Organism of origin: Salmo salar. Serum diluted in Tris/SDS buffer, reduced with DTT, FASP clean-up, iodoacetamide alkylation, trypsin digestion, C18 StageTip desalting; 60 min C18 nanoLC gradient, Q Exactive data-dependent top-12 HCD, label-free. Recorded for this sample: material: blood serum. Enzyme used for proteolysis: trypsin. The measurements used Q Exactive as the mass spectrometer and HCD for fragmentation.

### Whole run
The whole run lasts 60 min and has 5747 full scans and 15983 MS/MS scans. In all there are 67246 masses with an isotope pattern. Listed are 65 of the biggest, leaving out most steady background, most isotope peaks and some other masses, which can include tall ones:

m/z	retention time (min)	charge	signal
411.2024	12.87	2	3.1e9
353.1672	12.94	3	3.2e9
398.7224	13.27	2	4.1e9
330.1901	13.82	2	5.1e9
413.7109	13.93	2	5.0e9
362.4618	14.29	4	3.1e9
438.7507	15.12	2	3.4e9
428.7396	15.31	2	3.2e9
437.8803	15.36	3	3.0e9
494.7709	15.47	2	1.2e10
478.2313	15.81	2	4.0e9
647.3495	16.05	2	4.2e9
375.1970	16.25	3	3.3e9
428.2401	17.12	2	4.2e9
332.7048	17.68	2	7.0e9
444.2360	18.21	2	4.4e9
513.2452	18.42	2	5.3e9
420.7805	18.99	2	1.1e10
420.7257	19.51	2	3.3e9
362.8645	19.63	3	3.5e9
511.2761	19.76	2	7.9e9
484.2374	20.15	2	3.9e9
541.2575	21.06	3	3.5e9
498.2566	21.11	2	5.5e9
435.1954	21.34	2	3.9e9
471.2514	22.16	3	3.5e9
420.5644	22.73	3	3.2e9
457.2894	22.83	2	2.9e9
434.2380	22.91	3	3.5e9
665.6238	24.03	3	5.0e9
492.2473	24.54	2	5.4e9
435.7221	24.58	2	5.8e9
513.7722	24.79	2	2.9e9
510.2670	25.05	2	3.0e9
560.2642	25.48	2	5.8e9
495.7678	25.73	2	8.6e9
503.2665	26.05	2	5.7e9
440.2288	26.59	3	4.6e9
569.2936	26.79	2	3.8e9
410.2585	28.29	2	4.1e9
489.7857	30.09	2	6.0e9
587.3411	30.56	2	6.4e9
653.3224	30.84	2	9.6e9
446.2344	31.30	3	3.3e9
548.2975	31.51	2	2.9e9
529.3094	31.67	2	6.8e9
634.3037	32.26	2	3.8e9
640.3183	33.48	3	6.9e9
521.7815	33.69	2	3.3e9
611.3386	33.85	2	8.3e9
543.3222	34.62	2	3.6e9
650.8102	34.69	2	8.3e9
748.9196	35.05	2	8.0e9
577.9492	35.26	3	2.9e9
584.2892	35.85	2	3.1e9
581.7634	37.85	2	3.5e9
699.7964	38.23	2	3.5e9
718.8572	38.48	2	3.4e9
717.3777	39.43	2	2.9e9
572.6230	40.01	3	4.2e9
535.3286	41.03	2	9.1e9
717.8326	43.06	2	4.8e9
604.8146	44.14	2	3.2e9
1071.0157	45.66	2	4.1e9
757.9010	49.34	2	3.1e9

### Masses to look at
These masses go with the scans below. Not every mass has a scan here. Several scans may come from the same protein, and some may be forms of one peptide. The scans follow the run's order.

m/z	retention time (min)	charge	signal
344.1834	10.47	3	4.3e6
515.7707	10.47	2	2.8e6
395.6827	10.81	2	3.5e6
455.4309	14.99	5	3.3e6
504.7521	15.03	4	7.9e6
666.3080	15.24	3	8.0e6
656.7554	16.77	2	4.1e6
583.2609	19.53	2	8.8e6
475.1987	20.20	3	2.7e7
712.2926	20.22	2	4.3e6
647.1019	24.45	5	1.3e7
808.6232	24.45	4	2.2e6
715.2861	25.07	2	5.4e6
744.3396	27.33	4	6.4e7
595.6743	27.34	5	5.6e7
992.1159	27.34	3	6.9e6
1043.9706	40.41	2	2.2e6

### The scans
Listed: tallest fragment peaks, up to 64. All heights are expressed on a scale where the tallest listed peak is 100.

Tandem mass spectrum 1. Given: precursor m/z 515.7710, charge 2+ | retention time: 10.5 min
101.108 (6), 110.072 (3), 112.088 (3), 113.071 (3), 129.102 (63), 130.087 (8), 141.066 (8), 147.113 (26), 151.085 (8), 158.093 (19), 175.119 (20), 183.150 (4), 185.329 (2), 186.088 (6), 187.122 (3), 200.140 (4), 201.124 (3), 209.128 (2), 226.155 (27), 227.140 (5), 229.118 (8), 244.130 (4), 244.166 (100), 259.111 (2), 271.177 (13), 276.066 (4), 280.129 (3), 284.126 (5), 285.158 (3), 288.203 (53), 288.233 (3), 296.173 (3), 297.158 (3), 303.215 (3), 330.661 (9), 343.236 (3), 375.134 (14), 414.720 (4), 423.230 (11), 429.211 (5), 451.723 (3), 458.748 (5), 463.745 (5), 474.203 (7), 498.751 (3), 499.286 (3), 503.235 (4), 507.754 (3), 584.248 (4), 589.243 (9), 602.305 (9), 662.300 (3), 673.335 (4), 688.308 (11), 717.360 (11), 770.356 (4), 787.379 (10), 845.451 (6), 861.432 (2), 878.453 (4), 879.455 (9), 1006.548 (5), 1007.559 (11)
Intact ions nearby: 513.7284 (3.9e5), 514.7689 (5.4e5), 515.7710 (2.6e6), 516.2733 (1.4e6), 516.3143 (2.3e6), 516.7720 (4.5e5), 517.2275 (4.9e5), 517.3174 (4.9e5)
Identified fragments: imm(K) (101.108), y1-H2O (129.102), y1-NH3 (130.087), y1 (147.113), a2 (158.093), b2 (186.088), int AK (200.140), y2-H2O (226.155), y2-NH3 (227.140), int KD (244.130), y2 (244.166), int DC(cam) (276.066), b3-H2O (296.173), b3-NH3 (297.158), y3 (343.236), int DC(cam)V (375.134), y7-NH3++ (414.720), y7++ (423.230), b4 (429.211), y8++ (458.748), int DC(cam)VV (474.203), b5 (589.243), b6 (688.308), y6 (717.360), b7-NH3 (770.356), b7 (787.379), y7 (845.451)
ID: NAKDC(cam)VVPK (0.99)
Protein: Fetuin B (fetub, A0A1S3KK24)

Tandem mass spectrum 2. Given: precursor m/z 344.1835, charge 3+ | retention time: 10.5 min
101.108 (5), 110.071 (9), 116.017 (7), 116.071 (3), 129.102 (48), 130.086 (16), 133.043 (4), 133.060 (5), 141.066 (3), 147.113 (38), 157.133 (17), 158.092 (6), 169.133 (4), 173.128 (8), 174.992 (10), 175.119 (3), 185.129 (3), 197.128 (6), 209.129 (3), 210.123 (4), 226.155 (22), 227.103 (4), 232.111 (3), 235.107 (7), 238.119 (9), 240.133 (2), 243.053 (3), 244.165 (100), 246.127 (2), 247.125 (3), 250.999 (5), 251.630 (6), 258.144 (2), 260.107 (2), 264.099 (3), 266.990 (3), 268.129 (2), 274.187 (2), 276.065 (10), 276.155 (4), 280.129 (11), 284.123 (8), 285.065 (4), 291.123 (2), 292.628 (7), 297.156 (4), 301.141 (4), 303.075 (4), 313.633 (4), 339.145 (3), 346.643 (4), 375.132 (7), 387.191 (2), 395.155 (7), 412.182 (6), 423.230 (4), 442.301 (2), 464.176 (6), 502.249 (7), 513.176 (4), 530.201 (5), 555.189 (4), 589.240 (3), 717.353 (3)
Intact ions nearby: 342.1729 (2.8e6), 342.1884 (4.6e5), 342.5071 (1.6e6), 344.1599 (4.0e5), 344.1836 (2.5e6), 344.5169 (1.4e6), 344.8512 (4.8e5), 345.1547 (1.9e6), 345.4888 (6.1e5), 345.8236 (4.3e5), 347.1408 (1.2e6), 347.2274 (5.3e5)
Same neutral mass as scan 1, at another charge and at about the same time. Shared peaks include scan 1's b5, y1, y2, y6 and y7++.
Identified fragments: imm(K) (101.108), y1-H2O (129.102), y1-NH3 (130.086), imm(C(cam)) (133.043), y1 (147.113), a2 (158.092), y2-H2O (226.155), y2 (244.165), b3-NH3 (297.156), int DC(cam)V (375.132), b4-NH3 (412.182), y7++ (423.230), y4 (442.301), b5 (589.240), y6 (717.353)
ID: NAKDC(cam)VVPK (0.99)
Protein: Fetuin B (fetub, A0A1S3KK24)

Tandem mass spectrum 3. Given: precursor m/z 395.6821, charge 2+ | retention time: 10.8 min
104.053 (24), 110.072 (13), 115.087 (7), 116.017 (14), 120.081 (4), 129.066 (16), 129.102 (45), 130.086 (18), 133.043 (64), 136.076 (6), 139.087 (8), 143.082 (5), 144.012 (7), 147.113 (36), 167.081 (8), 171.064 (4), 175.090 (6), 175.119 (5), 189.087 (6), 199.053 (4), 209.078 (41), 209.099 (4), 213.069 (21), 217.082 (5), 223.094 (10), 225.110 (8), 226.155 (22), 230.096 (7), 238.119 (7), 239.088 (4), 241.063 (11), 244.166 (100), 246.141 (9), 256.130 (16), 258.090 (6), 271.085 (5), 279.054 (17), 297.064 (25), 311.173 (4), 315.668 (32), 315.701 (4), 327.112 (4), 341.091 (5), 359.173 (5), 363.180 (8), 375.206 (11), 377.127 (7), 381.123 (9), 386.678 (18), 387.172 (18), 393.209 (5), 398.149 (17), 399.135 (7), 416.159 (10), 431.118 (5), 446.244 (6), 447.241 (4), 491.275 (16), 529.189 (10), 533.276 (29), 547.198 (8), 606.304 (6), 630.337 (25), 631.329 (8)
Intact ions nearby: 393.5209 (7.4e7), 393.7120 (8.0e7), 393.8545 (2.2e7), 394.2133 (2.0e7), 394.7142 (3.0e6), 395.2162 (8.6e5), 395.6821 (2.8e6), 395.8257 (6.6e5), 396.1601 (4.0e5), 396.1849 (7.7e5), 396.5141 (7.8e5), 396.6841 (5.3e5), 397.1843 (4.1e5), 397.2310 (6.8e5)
Identified fragments: imm(M) (104.053), y1-H2O (129.102), y1-NH3 (130.086), a1 (133.043), y1 (147.113), y2-H2O (226.155), a2 (230.096), int PSA-H2O (238.119), y2 (244.166), int PSA (256.130), b2 (258.090), y6++ (315.668), b3-H2O (327.112), y3 (375.206), precursor-H2O++ (386.678), precursor-NH3++ (387.172), b4-H2O (398.149), b4 (416.159), y4 (446.244), b5-H2O (529.189), y5 (533.276), b5 (547.198)
ID: C(cam)PSAMPK (0.99)
Protein: Fetuin B (fetub, A0A1S3KK24)

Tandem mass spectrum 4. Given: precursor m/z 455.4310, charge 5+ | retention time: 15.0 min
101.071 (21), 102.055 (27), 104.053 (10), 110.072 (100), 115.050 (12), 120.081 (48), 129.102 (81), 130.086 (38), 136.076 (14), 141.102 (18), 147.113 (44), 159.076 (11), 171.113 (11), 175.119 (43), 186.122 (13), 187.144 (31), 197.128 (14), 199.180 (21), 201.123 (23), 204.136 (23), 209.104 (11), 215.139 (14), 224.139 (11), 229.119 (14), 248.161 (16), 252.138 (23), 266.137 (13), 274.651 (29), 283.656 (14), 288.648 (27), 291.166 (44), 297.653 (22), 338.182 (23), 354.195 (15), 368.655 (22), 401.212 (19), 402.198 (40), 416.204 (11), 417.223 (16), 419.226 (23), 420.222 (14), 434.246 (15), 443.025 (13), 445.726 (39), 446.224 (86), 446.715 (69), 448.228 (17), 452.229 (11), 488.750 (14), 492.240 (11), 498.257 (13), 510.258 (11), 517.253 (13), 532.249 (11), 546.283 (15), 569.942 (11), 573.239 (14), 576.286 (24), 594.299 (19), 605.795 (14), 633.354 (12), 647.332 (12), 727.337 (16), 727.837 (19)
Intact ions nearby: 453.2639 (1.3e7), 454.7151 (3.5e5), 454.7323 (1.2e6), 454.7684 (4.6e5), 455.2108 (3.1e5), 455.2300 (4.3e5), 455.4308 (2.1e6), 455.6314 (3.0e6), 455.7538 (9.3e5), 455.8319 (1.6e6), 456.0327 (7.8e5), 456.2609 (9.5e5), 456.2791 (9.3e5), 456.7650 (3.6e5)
Identified fragments: imm(Q) (101.071), a1 (102.055), imm(H) (110.072), y1-H2O (129.102), y1-NH3 (130.086), y1 (147.113), y2-H2O (186.122), y2 (204.136), b5-H2O++ (288.648), y3 (291.166), b5++ (297.653), b6++ (354.195), y4-H2O (401.212), y4-NH3 (402.198), y4 (419.226), y8-H2O++ (420.222), y9-H2O++ (488.750), b5-H2O (576.286), b5 (594.299), y11++ (605.795), y6 (633.354), y14++ (727.337), y14++ 13C (727.837)
ID: EK(cam)AAHLLGGETDHSHTLQSGK (0.25); or EKAAH(cam)LLGGETDHSHTLQSGK (0.10); or other (0.65)
Protein: Fetuin B (fetub, A0A1S3KK24), if the peptide is right

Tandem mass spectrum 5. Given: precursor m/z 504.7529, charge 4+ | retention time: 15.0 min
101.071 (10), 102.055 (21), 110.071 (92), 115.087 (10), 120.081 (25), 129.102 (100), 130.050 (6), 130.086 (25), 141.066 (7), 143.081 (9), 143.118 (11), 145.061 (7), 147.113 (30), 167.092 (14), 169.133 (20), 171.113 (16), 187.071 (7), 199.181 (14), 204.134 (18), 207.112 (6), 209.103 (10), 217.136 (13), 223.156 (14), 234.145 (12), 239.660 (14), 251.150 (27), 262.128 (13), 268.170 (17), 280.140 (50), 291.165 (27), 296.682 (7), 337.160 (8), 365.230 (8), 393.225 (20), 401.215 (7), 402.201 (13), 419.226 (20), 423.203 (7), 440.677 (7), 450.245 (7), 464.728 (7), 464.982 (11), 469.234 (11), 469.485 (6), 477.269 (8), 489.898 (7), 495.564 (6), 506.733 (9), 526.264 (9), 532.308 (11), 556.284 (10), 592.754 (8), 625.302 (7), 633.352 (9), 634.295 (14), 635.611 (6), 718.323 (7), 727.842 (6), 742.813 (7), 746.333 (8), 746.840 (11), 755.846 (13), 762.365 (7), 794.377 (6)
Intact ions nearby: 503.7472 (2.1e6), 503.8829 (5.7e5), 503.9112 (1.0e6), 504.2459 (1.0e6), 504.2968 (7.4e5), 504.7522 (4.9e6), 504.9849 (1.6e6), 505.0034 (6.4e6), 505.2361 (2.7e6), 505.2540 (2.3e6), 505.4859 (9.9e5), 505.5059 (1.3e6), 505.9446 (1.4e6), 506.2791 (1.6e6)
Identified fragments: imm(Q) (101.071), imm(E) (102.055), imm(H) (110.071), a2 (115.087), y1-H2O (129.102), y1-NH3 (130.086), b2 (143.081), int LG-CO (143.118), int SG (145.061), y1 (147.113), int LG (171.113), int GE (187.071), y2 (204.134), int AH (209.103), int HL-CO (223.156), int HL (251.150), b3-H2O (262.128), b3 (280.140), y3 (291.165), a4 (365.230), b4 (393.225), y4-H2O (401.215), y4-NH3 (402.201), y4 (419.226), y11+++ (423.203), y17++++ (469.234), y17++++ 13C (469.485), b14+++ (495.564), y9++ (526.264), y5 (532.308), y17+++ (625.302), y6 (633.352), y11++ (634.295), y13-H2O++ (718.323), y14-H2O++ (746.840), y14++ (755.846)
ID: AAHLLGGETDHSH(cam)TLQSGK (0.35); or AAHLLGGETDH(cam)SHTLQSGK (0.35); or other (0.30)
Protein: Fetuin B (fetub, A0A1S3KK24), if the peptide is right

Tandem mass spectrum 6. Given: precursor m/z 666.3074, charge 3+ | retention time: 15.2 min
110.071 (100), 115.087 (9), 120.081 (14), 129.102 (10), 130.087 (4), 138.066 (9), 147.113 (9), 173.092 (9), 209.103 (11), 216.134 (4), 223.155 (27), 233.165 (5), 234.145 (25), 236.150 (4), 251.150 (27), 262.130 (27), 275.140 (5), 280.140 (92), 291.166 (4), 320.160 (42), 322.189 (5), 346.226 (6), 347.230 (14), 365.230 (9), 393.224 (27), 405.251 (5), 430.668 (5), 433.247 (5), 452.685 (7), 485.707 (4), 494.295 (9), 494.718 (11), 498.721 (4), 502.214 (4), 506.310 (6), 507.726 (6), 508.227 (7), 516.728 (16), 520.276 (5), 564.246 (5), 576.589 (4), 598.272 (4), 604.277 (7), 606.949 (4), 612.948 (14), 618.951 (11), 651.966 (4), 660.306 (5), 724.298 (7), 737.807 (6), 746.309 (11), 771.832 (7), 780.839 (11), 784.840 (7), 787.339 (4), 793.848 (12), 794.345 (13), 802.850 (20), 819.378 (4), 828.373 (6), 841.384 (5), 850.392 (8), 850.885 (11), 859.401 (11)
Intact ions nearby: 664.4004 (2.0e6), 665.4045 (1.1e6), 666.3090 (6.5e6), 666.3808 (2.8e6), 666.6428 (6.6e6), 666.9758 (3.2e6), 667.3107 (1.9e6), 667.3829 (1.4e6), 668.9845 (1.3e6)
Identified fragments: imm(H) (110.071), a2 (115.087), y1-H2O (129.102), y1-NH3 (130.087), y1 (147.113), int AH (209.103), int HL-CO (223.155), int HL (251.150), b3-H2O (262.130), b3 (280.140), y3 (291.166), int AHL (322.189), a4 (365.230), b4 (393.224), b10++ (502.214), b5 (506.310), y17+++ (618.951), precursor-H2O+++ (660.306), b14-H2O++ (724.298), y14-NH3++ (737.807), y14++ (746.309), b15-H2O++ (780.839), y15-H2O++ (793.848), y15-NH3++ (794.345), y15++ (802.850), y16-H2O++ (850.392), y16-NH3++ (850.885), y16++ (859.401)
ID: AAHLLGGETDHSHTLQSGK with a calcium ion in place of two protons (+37.947 Da) (unlocalised) (0.40); or other (0.60)
Protein: Fetuin B (fetub, A0A1S3KK24), if the peptide is right

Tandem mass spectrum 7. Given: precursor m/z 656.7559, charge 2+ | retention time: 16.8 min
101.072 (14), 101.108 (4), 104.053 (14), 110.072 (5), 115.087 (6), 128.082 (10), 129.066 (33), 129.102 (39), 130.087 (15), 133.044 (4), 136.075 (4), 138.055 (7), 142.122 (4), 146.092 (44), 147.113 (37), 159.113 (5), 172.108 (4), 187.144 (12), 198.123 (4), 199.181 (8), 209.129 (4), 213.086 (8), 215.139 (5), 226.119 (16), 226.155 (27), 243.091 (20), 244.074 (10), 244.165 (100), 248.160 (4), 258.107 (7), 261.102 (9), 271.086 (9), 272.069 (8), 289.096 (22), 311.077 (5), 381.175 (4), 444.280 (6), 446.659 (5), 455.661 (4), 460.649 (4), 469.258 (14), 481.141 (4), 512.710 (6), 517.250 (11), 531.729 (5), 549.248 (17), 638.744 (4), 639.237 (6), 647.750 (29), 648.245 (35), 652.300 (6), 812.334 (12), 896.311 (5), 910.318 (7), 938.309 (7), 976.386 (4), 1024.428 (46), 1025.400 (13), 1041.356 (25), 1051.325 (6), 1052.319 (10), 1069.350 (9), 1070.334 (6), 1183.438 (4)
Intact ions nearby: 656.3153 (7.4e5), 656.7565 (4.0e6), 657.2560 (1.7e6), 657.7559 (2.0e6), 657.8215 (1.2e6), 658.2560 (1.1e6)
Identified fragments: no assignments
ID: no peptide assigned

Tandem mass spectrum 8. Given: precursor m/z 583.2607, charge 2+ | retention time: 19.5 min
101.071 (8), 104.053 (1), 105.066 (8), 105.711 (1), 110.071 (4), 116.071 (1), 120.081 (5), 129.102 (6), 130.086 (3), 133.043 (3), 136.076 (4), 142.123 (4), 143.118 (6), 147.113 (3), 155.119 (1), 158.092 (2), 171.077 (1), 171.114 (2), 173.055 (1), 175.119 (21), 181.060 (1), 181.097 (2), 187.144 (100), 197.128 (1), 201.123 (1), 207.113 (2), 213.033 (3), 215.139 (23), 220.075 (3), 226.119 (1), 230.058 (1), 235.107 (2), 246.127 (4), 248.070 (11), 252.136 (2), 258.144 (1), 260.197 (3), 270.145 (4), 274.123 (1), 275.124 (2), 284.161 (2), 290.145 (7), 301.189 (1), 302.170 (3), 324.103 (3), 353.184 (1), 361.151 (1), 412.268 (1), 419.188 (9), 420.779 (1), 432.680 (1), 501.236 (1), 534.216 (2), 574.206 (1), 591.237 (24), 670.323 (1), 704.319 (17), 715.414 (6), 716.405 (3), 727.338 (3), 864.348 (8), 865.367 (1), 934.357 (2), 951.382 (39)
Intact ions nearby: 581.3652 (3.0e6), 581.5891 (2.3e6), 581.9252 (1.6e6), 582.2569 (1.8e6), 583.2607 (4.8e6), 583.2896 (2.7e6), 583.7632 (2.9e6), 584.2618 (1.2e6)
Identified fragments: imm(C(cam)) (133.043), int LG-CO (143.118), y1-NH3 (158.092), int LG (171.114), int GD (173.055), y1 (175.119), a2 (187.144), b2-H2O (197.128), int LS (201.123), b2 (215.139), int SC(cam)-CO (220.075), int SC(cam)-H2O (230.058), int C(cam)L-CO (246.127), int SC(cam) (248.070), int C(cam)L (274.123), b3-H2O (284.161), y2 (290.145), b3 (302.170), int LSC(cam) (361.151), y3 (419.188), y7++ (432.680), y4 (534.216), y5-NH3 (574.206), y5 (591.237), y6 (704.319), y7 (864.348), y8-NH3 (934.357), y8 (951.382)
ID: TLSC(cam)LGDEDR (0.99)
Protein: Urokinase plasminogen activator surface receptor isoform X2 (LOC106578012, A0A1S3N9A4)

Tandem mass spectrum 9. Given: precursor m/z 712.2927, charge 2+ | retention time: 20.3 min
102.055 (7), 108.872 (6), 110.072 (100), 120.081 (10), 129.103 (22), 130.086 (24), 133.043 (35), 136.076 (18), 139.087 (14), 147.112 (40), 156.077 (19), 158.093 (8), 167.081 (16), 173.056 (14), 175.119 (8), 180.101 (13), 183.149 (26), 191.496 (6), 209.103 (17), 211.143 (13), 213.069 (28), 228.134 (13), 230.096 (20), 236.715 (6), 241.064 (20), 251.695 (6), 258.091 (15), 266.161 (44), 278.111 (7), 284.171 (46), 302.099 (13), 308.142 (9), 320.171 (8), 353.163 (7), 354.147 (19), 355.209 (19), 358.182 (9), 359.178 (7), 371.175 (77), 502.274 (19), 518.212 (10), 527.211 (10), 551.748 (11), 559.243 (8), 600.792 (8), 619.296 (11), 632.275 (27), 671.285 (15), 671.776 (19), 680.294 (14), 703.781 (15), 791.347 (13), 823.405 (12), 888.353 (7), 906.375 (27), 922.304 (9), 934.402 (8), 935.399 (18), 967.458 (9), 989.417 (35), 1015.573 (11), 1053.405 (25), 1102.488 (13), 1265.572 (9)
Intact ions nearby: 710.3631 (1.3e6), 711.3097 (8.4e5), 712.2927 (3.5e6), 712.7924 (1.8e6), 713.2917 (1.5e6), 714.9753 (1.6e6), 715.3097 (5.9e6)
Identified fragments: imm(E) (102.055), imm(H) (110.072), imm(F) (120.081), y1-H2O (129.103), y1-NH3 (130.086), a1 (133.043), y1 (147.112), int PL-CO (183.149), int AH (209.103), int PL (211.143), a2 (230.096), b2 (258.091), y2-H2O (266.161), y2 (284.171), b3-H2O (353.163), y3 (355.209), b3 (371.175), y4 (502.274), b4 (518.212), y8++ (527.211), y10++ (632.275), precursor-CH4SO++ (680.294), precursor-NH3++ (703.781), y6 (791.347), y7-H2O (888.353), y7 (906.375), b7 (922.304), y8-CH4SO (989.417), y8 (1053.405), y9-CH4SO (1102.488)
ID: C(cam)PLM(ox)DC(cam)EFAHK (0.99)
Protein: Fetuin B (fetub, A0A1S3KK24)

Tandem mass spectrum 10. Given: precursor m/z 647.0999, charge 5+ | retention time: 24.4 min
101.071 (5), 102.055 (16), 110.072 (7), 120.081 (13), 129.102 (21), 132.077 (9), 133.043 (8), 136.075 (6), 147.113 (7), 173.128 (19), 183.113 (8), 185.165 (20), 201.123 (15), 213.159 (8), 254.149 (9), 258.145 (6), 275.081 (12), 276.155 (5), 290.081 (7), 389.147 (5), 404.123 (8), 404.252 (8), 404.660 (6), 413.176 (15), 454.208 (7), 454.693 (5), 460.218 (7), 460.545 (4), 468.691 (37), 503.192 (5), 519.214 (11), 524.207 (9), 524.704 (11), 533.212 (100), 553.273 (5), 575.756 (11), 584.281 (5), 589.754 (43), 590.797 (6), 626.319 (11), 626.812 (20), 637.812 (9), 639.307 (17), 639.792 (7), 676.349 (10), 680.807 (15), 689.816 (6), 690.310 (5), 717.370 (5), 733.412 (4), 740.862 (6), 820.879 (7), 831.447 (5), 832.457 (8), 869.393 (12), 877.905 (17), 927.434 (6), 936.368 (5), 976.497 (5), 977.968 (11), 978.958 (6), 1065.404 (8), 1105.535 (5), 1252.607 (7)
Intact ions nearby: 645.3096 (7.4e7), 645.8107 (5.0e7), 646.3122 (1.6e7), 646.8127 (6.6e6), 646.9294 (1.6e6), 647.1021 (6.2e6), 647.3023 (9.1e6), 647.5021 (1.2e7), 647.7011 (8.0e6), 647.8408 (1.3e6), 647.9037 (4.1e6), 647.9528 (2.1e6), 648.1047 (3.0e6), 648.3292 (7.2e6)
Identified fragments: imm(Q) (101.071), imm(E) (102.055), imm(H) (110.072), imm(F) (120.081), y1-H2O (129.102), imm(C(cam)) (133.043), y1 (147.113), int VT-CO (173.128), int VT-H2O (183.113), int IV-CO (185.165), int VT (201.123), int IV (213.159), y2-H2O (258.145), int NC(cam) (275.081), y2 (276.155), int C(cam)E (290.081), int C(cam)EV (389.147), int NC(cam)E (404.123), y3 (404.252), b9++ (404.660), b14+++ (460.218), b10++ (468.691), int VNC(cam)E (503.192), b11-H2O++ (524.207), b11-NH3++ (524.704), b11++ (533.212), y9++ (553.273), b12++ (589.754), y10++ (626.812), y11++ (676.349), b14-H2O++ (680.807), b14++ (689.816), y6 (733.412), y12++ (740.862), y13++ (820.879), y14-NH3++ (869.393), y14++ (877.905), y15++ (927.434), b10 (936.368), y8 (976.497), y16++ (977.968), b11 (1065.404), y9 (1105.535), y10 (1252.607)
ID: GSHSHGMGGQEIVTVNC(cam)EVFENENSKKEK (0.99)
Protein: Fetuin B (fetub, A0A1S3KK24)

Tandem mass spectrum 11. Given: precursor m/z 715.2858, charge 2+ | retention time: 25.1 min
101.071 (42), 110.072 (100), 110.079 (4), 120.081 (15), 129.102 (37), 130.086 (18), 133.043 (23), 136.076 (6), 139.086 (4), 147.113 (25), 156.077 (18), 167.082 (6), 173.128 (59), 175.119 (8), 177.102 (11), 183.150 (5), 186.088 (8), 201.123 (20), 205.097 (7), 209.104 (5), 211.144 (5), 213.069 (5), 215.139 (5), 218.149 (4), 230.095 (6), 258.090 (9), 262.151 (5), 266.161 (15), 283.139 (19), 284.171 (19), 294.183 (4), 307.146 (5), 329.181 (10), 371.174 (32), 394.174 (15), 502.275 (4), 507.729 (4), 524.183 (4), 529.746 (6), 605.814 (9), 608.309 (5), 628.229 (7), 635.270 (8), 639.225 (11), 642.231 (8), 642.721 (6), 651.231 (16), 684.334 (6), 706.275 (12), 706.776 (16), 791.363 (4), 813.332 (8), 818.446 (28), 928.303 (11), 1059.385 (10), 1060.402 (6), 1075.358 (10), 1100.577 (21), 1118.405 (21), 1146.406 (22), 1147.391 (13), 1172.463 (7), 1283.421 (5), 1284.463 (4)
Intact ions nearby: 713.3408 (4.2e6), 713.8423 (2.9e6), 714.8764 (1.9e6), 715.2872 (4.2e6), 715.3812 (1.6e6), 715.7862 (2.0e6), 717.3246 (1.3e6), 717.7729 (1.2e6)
Relative to scan 9, this peptide measures about 5.99 Da heavier. Recurring here: that scan's b2, b3, y1, y2, y4 and y6. Shifted by that mass, divided by the ion's charge: that scan's b7 to 928.303, y8 to 1059.385, y10++ to 635.270.
Identified fragments: imm(H) (110.072), imm(F) (120.081), y1-H2O (129.102), y1-NH3 (130.086), a1 (133.043), y1 (147.113), int PL-CO (183.150), int AH (209.104), int PL (211.144), a2 (230.095), b2 (258.090), y2-H2O (266.161), y2 (284.171), b3 (371.174), y4 (502.275), y10++ (635.270), b5 (639.225), b10++ (642.231), precursor-H2O++ (706.275), precursor-NH3++ (706.776), y6 (791.363), b7 (928.303), y8 (1059.385), b8 (1075.358), a9 (1118.405), b9 (1146.406), y9 (1172.463)
ID: C(cam)PLMDC(cam)EFAHK, carrying a sodium ion in place of a proton (+21.982 Da) at an undetermined site (0.90)
Protein: Fetuin B (fetub, A0A1S3KK24)

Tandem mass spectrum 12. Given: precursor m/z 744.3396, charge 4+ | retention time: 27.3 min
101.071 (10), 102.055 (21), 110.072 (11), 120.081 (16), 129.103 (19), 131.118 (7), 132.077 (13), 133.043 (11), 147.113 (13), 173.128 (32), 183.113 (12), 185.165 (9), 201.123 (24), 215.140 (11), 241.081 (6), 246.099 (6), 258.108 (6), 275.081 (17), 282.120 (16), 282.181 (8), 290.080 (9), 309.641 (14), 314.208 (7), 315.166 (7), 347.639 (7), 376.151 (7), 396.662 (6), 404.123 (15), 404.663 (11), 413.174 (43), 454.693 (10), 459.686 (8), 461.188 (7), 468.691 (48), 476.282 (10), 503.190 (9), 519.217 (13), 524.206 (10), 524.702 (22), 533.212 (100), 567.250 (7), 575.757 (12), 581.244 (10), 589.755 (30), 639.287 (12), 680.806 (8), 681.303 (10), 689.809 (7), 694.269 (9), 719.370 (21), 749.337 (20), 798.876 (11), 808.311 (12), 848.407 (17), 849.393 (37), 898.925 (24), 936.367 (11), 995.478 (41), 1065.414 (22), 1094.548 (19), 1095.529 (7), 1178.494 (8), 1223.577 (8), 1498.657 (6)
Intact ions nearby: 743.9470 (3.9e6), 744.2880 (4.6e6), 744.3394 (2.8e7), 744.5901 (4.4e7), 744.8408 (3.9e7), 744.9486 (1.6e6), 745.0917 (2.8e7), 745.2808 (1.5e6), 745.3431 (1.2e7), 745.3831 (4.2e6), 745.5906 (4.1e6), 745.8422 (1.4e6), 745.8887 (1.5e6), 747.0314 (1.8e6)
Compared with scan 10, this peptide measures about 257.13 Da lighter. The peaks in common include that scan's b9++, b10, b10++, b11, b11++, b12++, b14++ and y1. Moved by the same mass, divided by the ion's charge: scan 10's y6 to 476.282 (y4 here), y8 to 719.370 (y6 here), y9 to 848.407 (y7 here), y10 to 995.478 (y8 here), y14++ to 749.337 (y12++ here).
Identified fragments: imm(Q) (101.071), imm(E) (102.055), imm(H) (110.072), imm(F) (120.081), y1-H2O (129.103), imm(C(cam)) (133.043), y1 (147.113), int VT-CO (173.128), int VT-H2O (183.113), int VT (201.123), int QE (258.108), int NC(cam) (275.081), b3 (282.120), int C(cam)E (290.080), int IVT (314.208), int TVN (315.166), b7++ (347.639), b8++ (376.151), int NC(cam)E (404.123), b9++ (404.663), b10-H2O++ (459.686), b10++ (468.691), y4 (476.282), int VNC(cam)E (503.190), b11-H2O++ (524.206), b11-NH3++ (524.702), b11++ (533.212), b12-NH3++ (581.244), b12++ (589.755), b13++ (639.287), b14-H2O++ (680.806), b14-NH3++ (681.303), b14++ (689.809), b7 (694.269), y6 (719.370), y12++ (749.337), y13++ (798.876), b9 (808.311), y7 (848.407), y14++ (849.393), y15++ (898.925), b10 (936.367), y8 (995.478), b11 (1065.414), y9 (1094.548), b12 (1178.494), y10 (1223.577)
ID: GSHSHGMGGQEIVTVNC(cam)EVFENENSKK (0.99)
Protein: Fetuin B (fetub, A0A1S3KK24)

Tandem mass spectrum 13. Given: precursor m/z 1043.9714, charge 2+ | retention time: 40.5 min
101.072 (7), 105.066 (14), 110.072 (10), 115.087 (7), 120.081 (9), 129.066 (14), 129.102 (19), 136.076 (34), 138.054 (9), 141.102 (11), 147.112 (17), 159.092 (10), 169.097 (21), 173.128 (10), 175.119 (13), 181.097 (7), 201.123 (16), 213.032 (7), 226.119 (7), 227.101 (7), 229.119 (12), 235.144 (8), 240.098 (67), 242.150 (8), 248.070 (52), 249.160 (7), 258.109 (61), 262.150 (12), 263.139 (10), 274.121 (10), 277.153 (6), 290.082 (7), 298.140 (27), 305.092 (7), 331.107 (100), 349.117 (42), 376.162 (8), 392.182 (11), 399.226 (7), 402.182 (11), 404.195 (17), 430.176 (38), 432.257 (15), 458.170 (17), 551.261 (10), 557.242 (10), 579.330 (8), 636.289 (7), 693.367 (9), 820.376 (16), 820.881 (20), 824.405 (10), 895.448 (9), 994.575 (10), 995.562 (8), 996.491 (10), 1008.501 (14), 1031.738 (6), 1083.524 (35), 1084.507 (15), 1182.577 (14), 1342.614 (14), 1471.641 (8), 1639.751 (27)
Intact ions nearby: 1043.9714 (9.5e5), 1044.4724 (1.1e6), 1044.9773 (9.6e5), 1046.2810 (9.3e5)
Identified fragments: imm(F) (120.081), int PA-CO (141.102), int PA (169.097), int TV-CO (173.128), y1 (175.119), int TV (201.123), b2 (248.070), y2 (262.150), int EC(cam) (290.082), int PAE (298.140), b3-H2O (331.107), b3 (349.117), b4-H2O (430.176), y4 (432.257), int PAEC(cam) (458.170), int PAEC(cam)V (557.242), y5 (579.330), y6 (693.367), y15++ (820.376), y15++ 13C (820.881), y7 (824.405), y8 (895.448), y9 (996.491), y10 (1083.524), y11 (1182.577), y12 (1342.614), y15 (1639.751)
ID: SC(cam)TVPAEC(cam)VSTAMNFGISR (0.99)
Protein: Urokinase plasminogen activator surface receptor isoform X2 (LOC106578012, A0A1S3N9A4)

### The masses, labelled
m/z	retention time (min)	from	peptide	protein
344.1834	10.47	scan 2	NAKDC(cam)VVPK	fetub
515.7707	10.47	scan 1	NAKDC(cam)VVPK	fetub
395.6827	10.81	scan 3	C(cam)PSAMPK	fetub
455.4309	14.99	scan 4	EK(cam)AAHLLGGETDHSHTLQSGK (only a guess)	fetub, if the peptide is right
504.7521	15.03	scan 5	AAHLLGGETDHSH(cam)TLQSGK (only a guess)	fetub, if the peptide is right
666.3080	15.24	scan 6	AAHLLGGETDHSHTLQSGK with a calcium ion in place of two protons (+37.947 Da); the site is not settled (only a guess)	fetub, if the peptide is right
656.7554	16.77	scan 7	unlabelled	-
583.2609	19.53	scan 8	TLSC(cam)LGDEDR	Urokinase plasminogen activator surface receptor isoform X2 (A0A1S3N9A4)
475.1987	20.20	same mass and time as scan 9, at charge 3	C(cam)PLM(ox)DC(cam)EFAHK	fetub
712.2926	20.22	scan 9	C(cam)PLM(ox)DC(cam)EFAHK	fetub
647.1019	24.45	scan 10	GSHSHGMGGQEIVTVNC(cam)EVFENENSKKEK	fetub
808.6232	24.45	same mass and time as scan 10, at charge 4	GSHSHGMGGQEIVTVNC(cam)EVFENENSKKEK	fetub
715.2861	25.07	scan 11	C(cam)PLMDC(cam)EFAHK with a sodium ion in place of a proton (+21.982 Da) (unlocalised)	fetub
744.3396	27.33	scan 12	GSHSHGMGGQEIVTVNC(cam)EVFENENSKK	fetub
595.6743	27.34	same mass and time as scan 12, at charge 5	GSHSHGMGGQEIVTVNC(cam)EVFENENSKK	fetub
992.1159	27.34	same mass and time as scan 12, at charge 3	GSHSHGMGGQEIVTVNC(cam)EVFENENSKK	fetub
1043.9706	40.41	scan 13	SC(cam)TVPAEC(cam)VSTAMNFGISR	Urokinase plasminogen activator surface receptor isoform X2 (A0A1S3N9A4)

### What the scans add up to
- Scans 1, 2, 3, 9, 10, 11 and 12: 5 peptides of Fetuin B (fetub, A0A1S3KK24). These scans cover residues 93-101, 148-154, 221-231 and 236-264 of its 515 residues. Scans 4, 5 and 6 may belong here too.
- Scans 8 and 13: 2 peptides of Urokinase plasminogen activator surface receptor isoform X2 (LOC106578012, A0A1S3N9A4). These scans cover residues 89-107 and 149-158 of its 228 residues.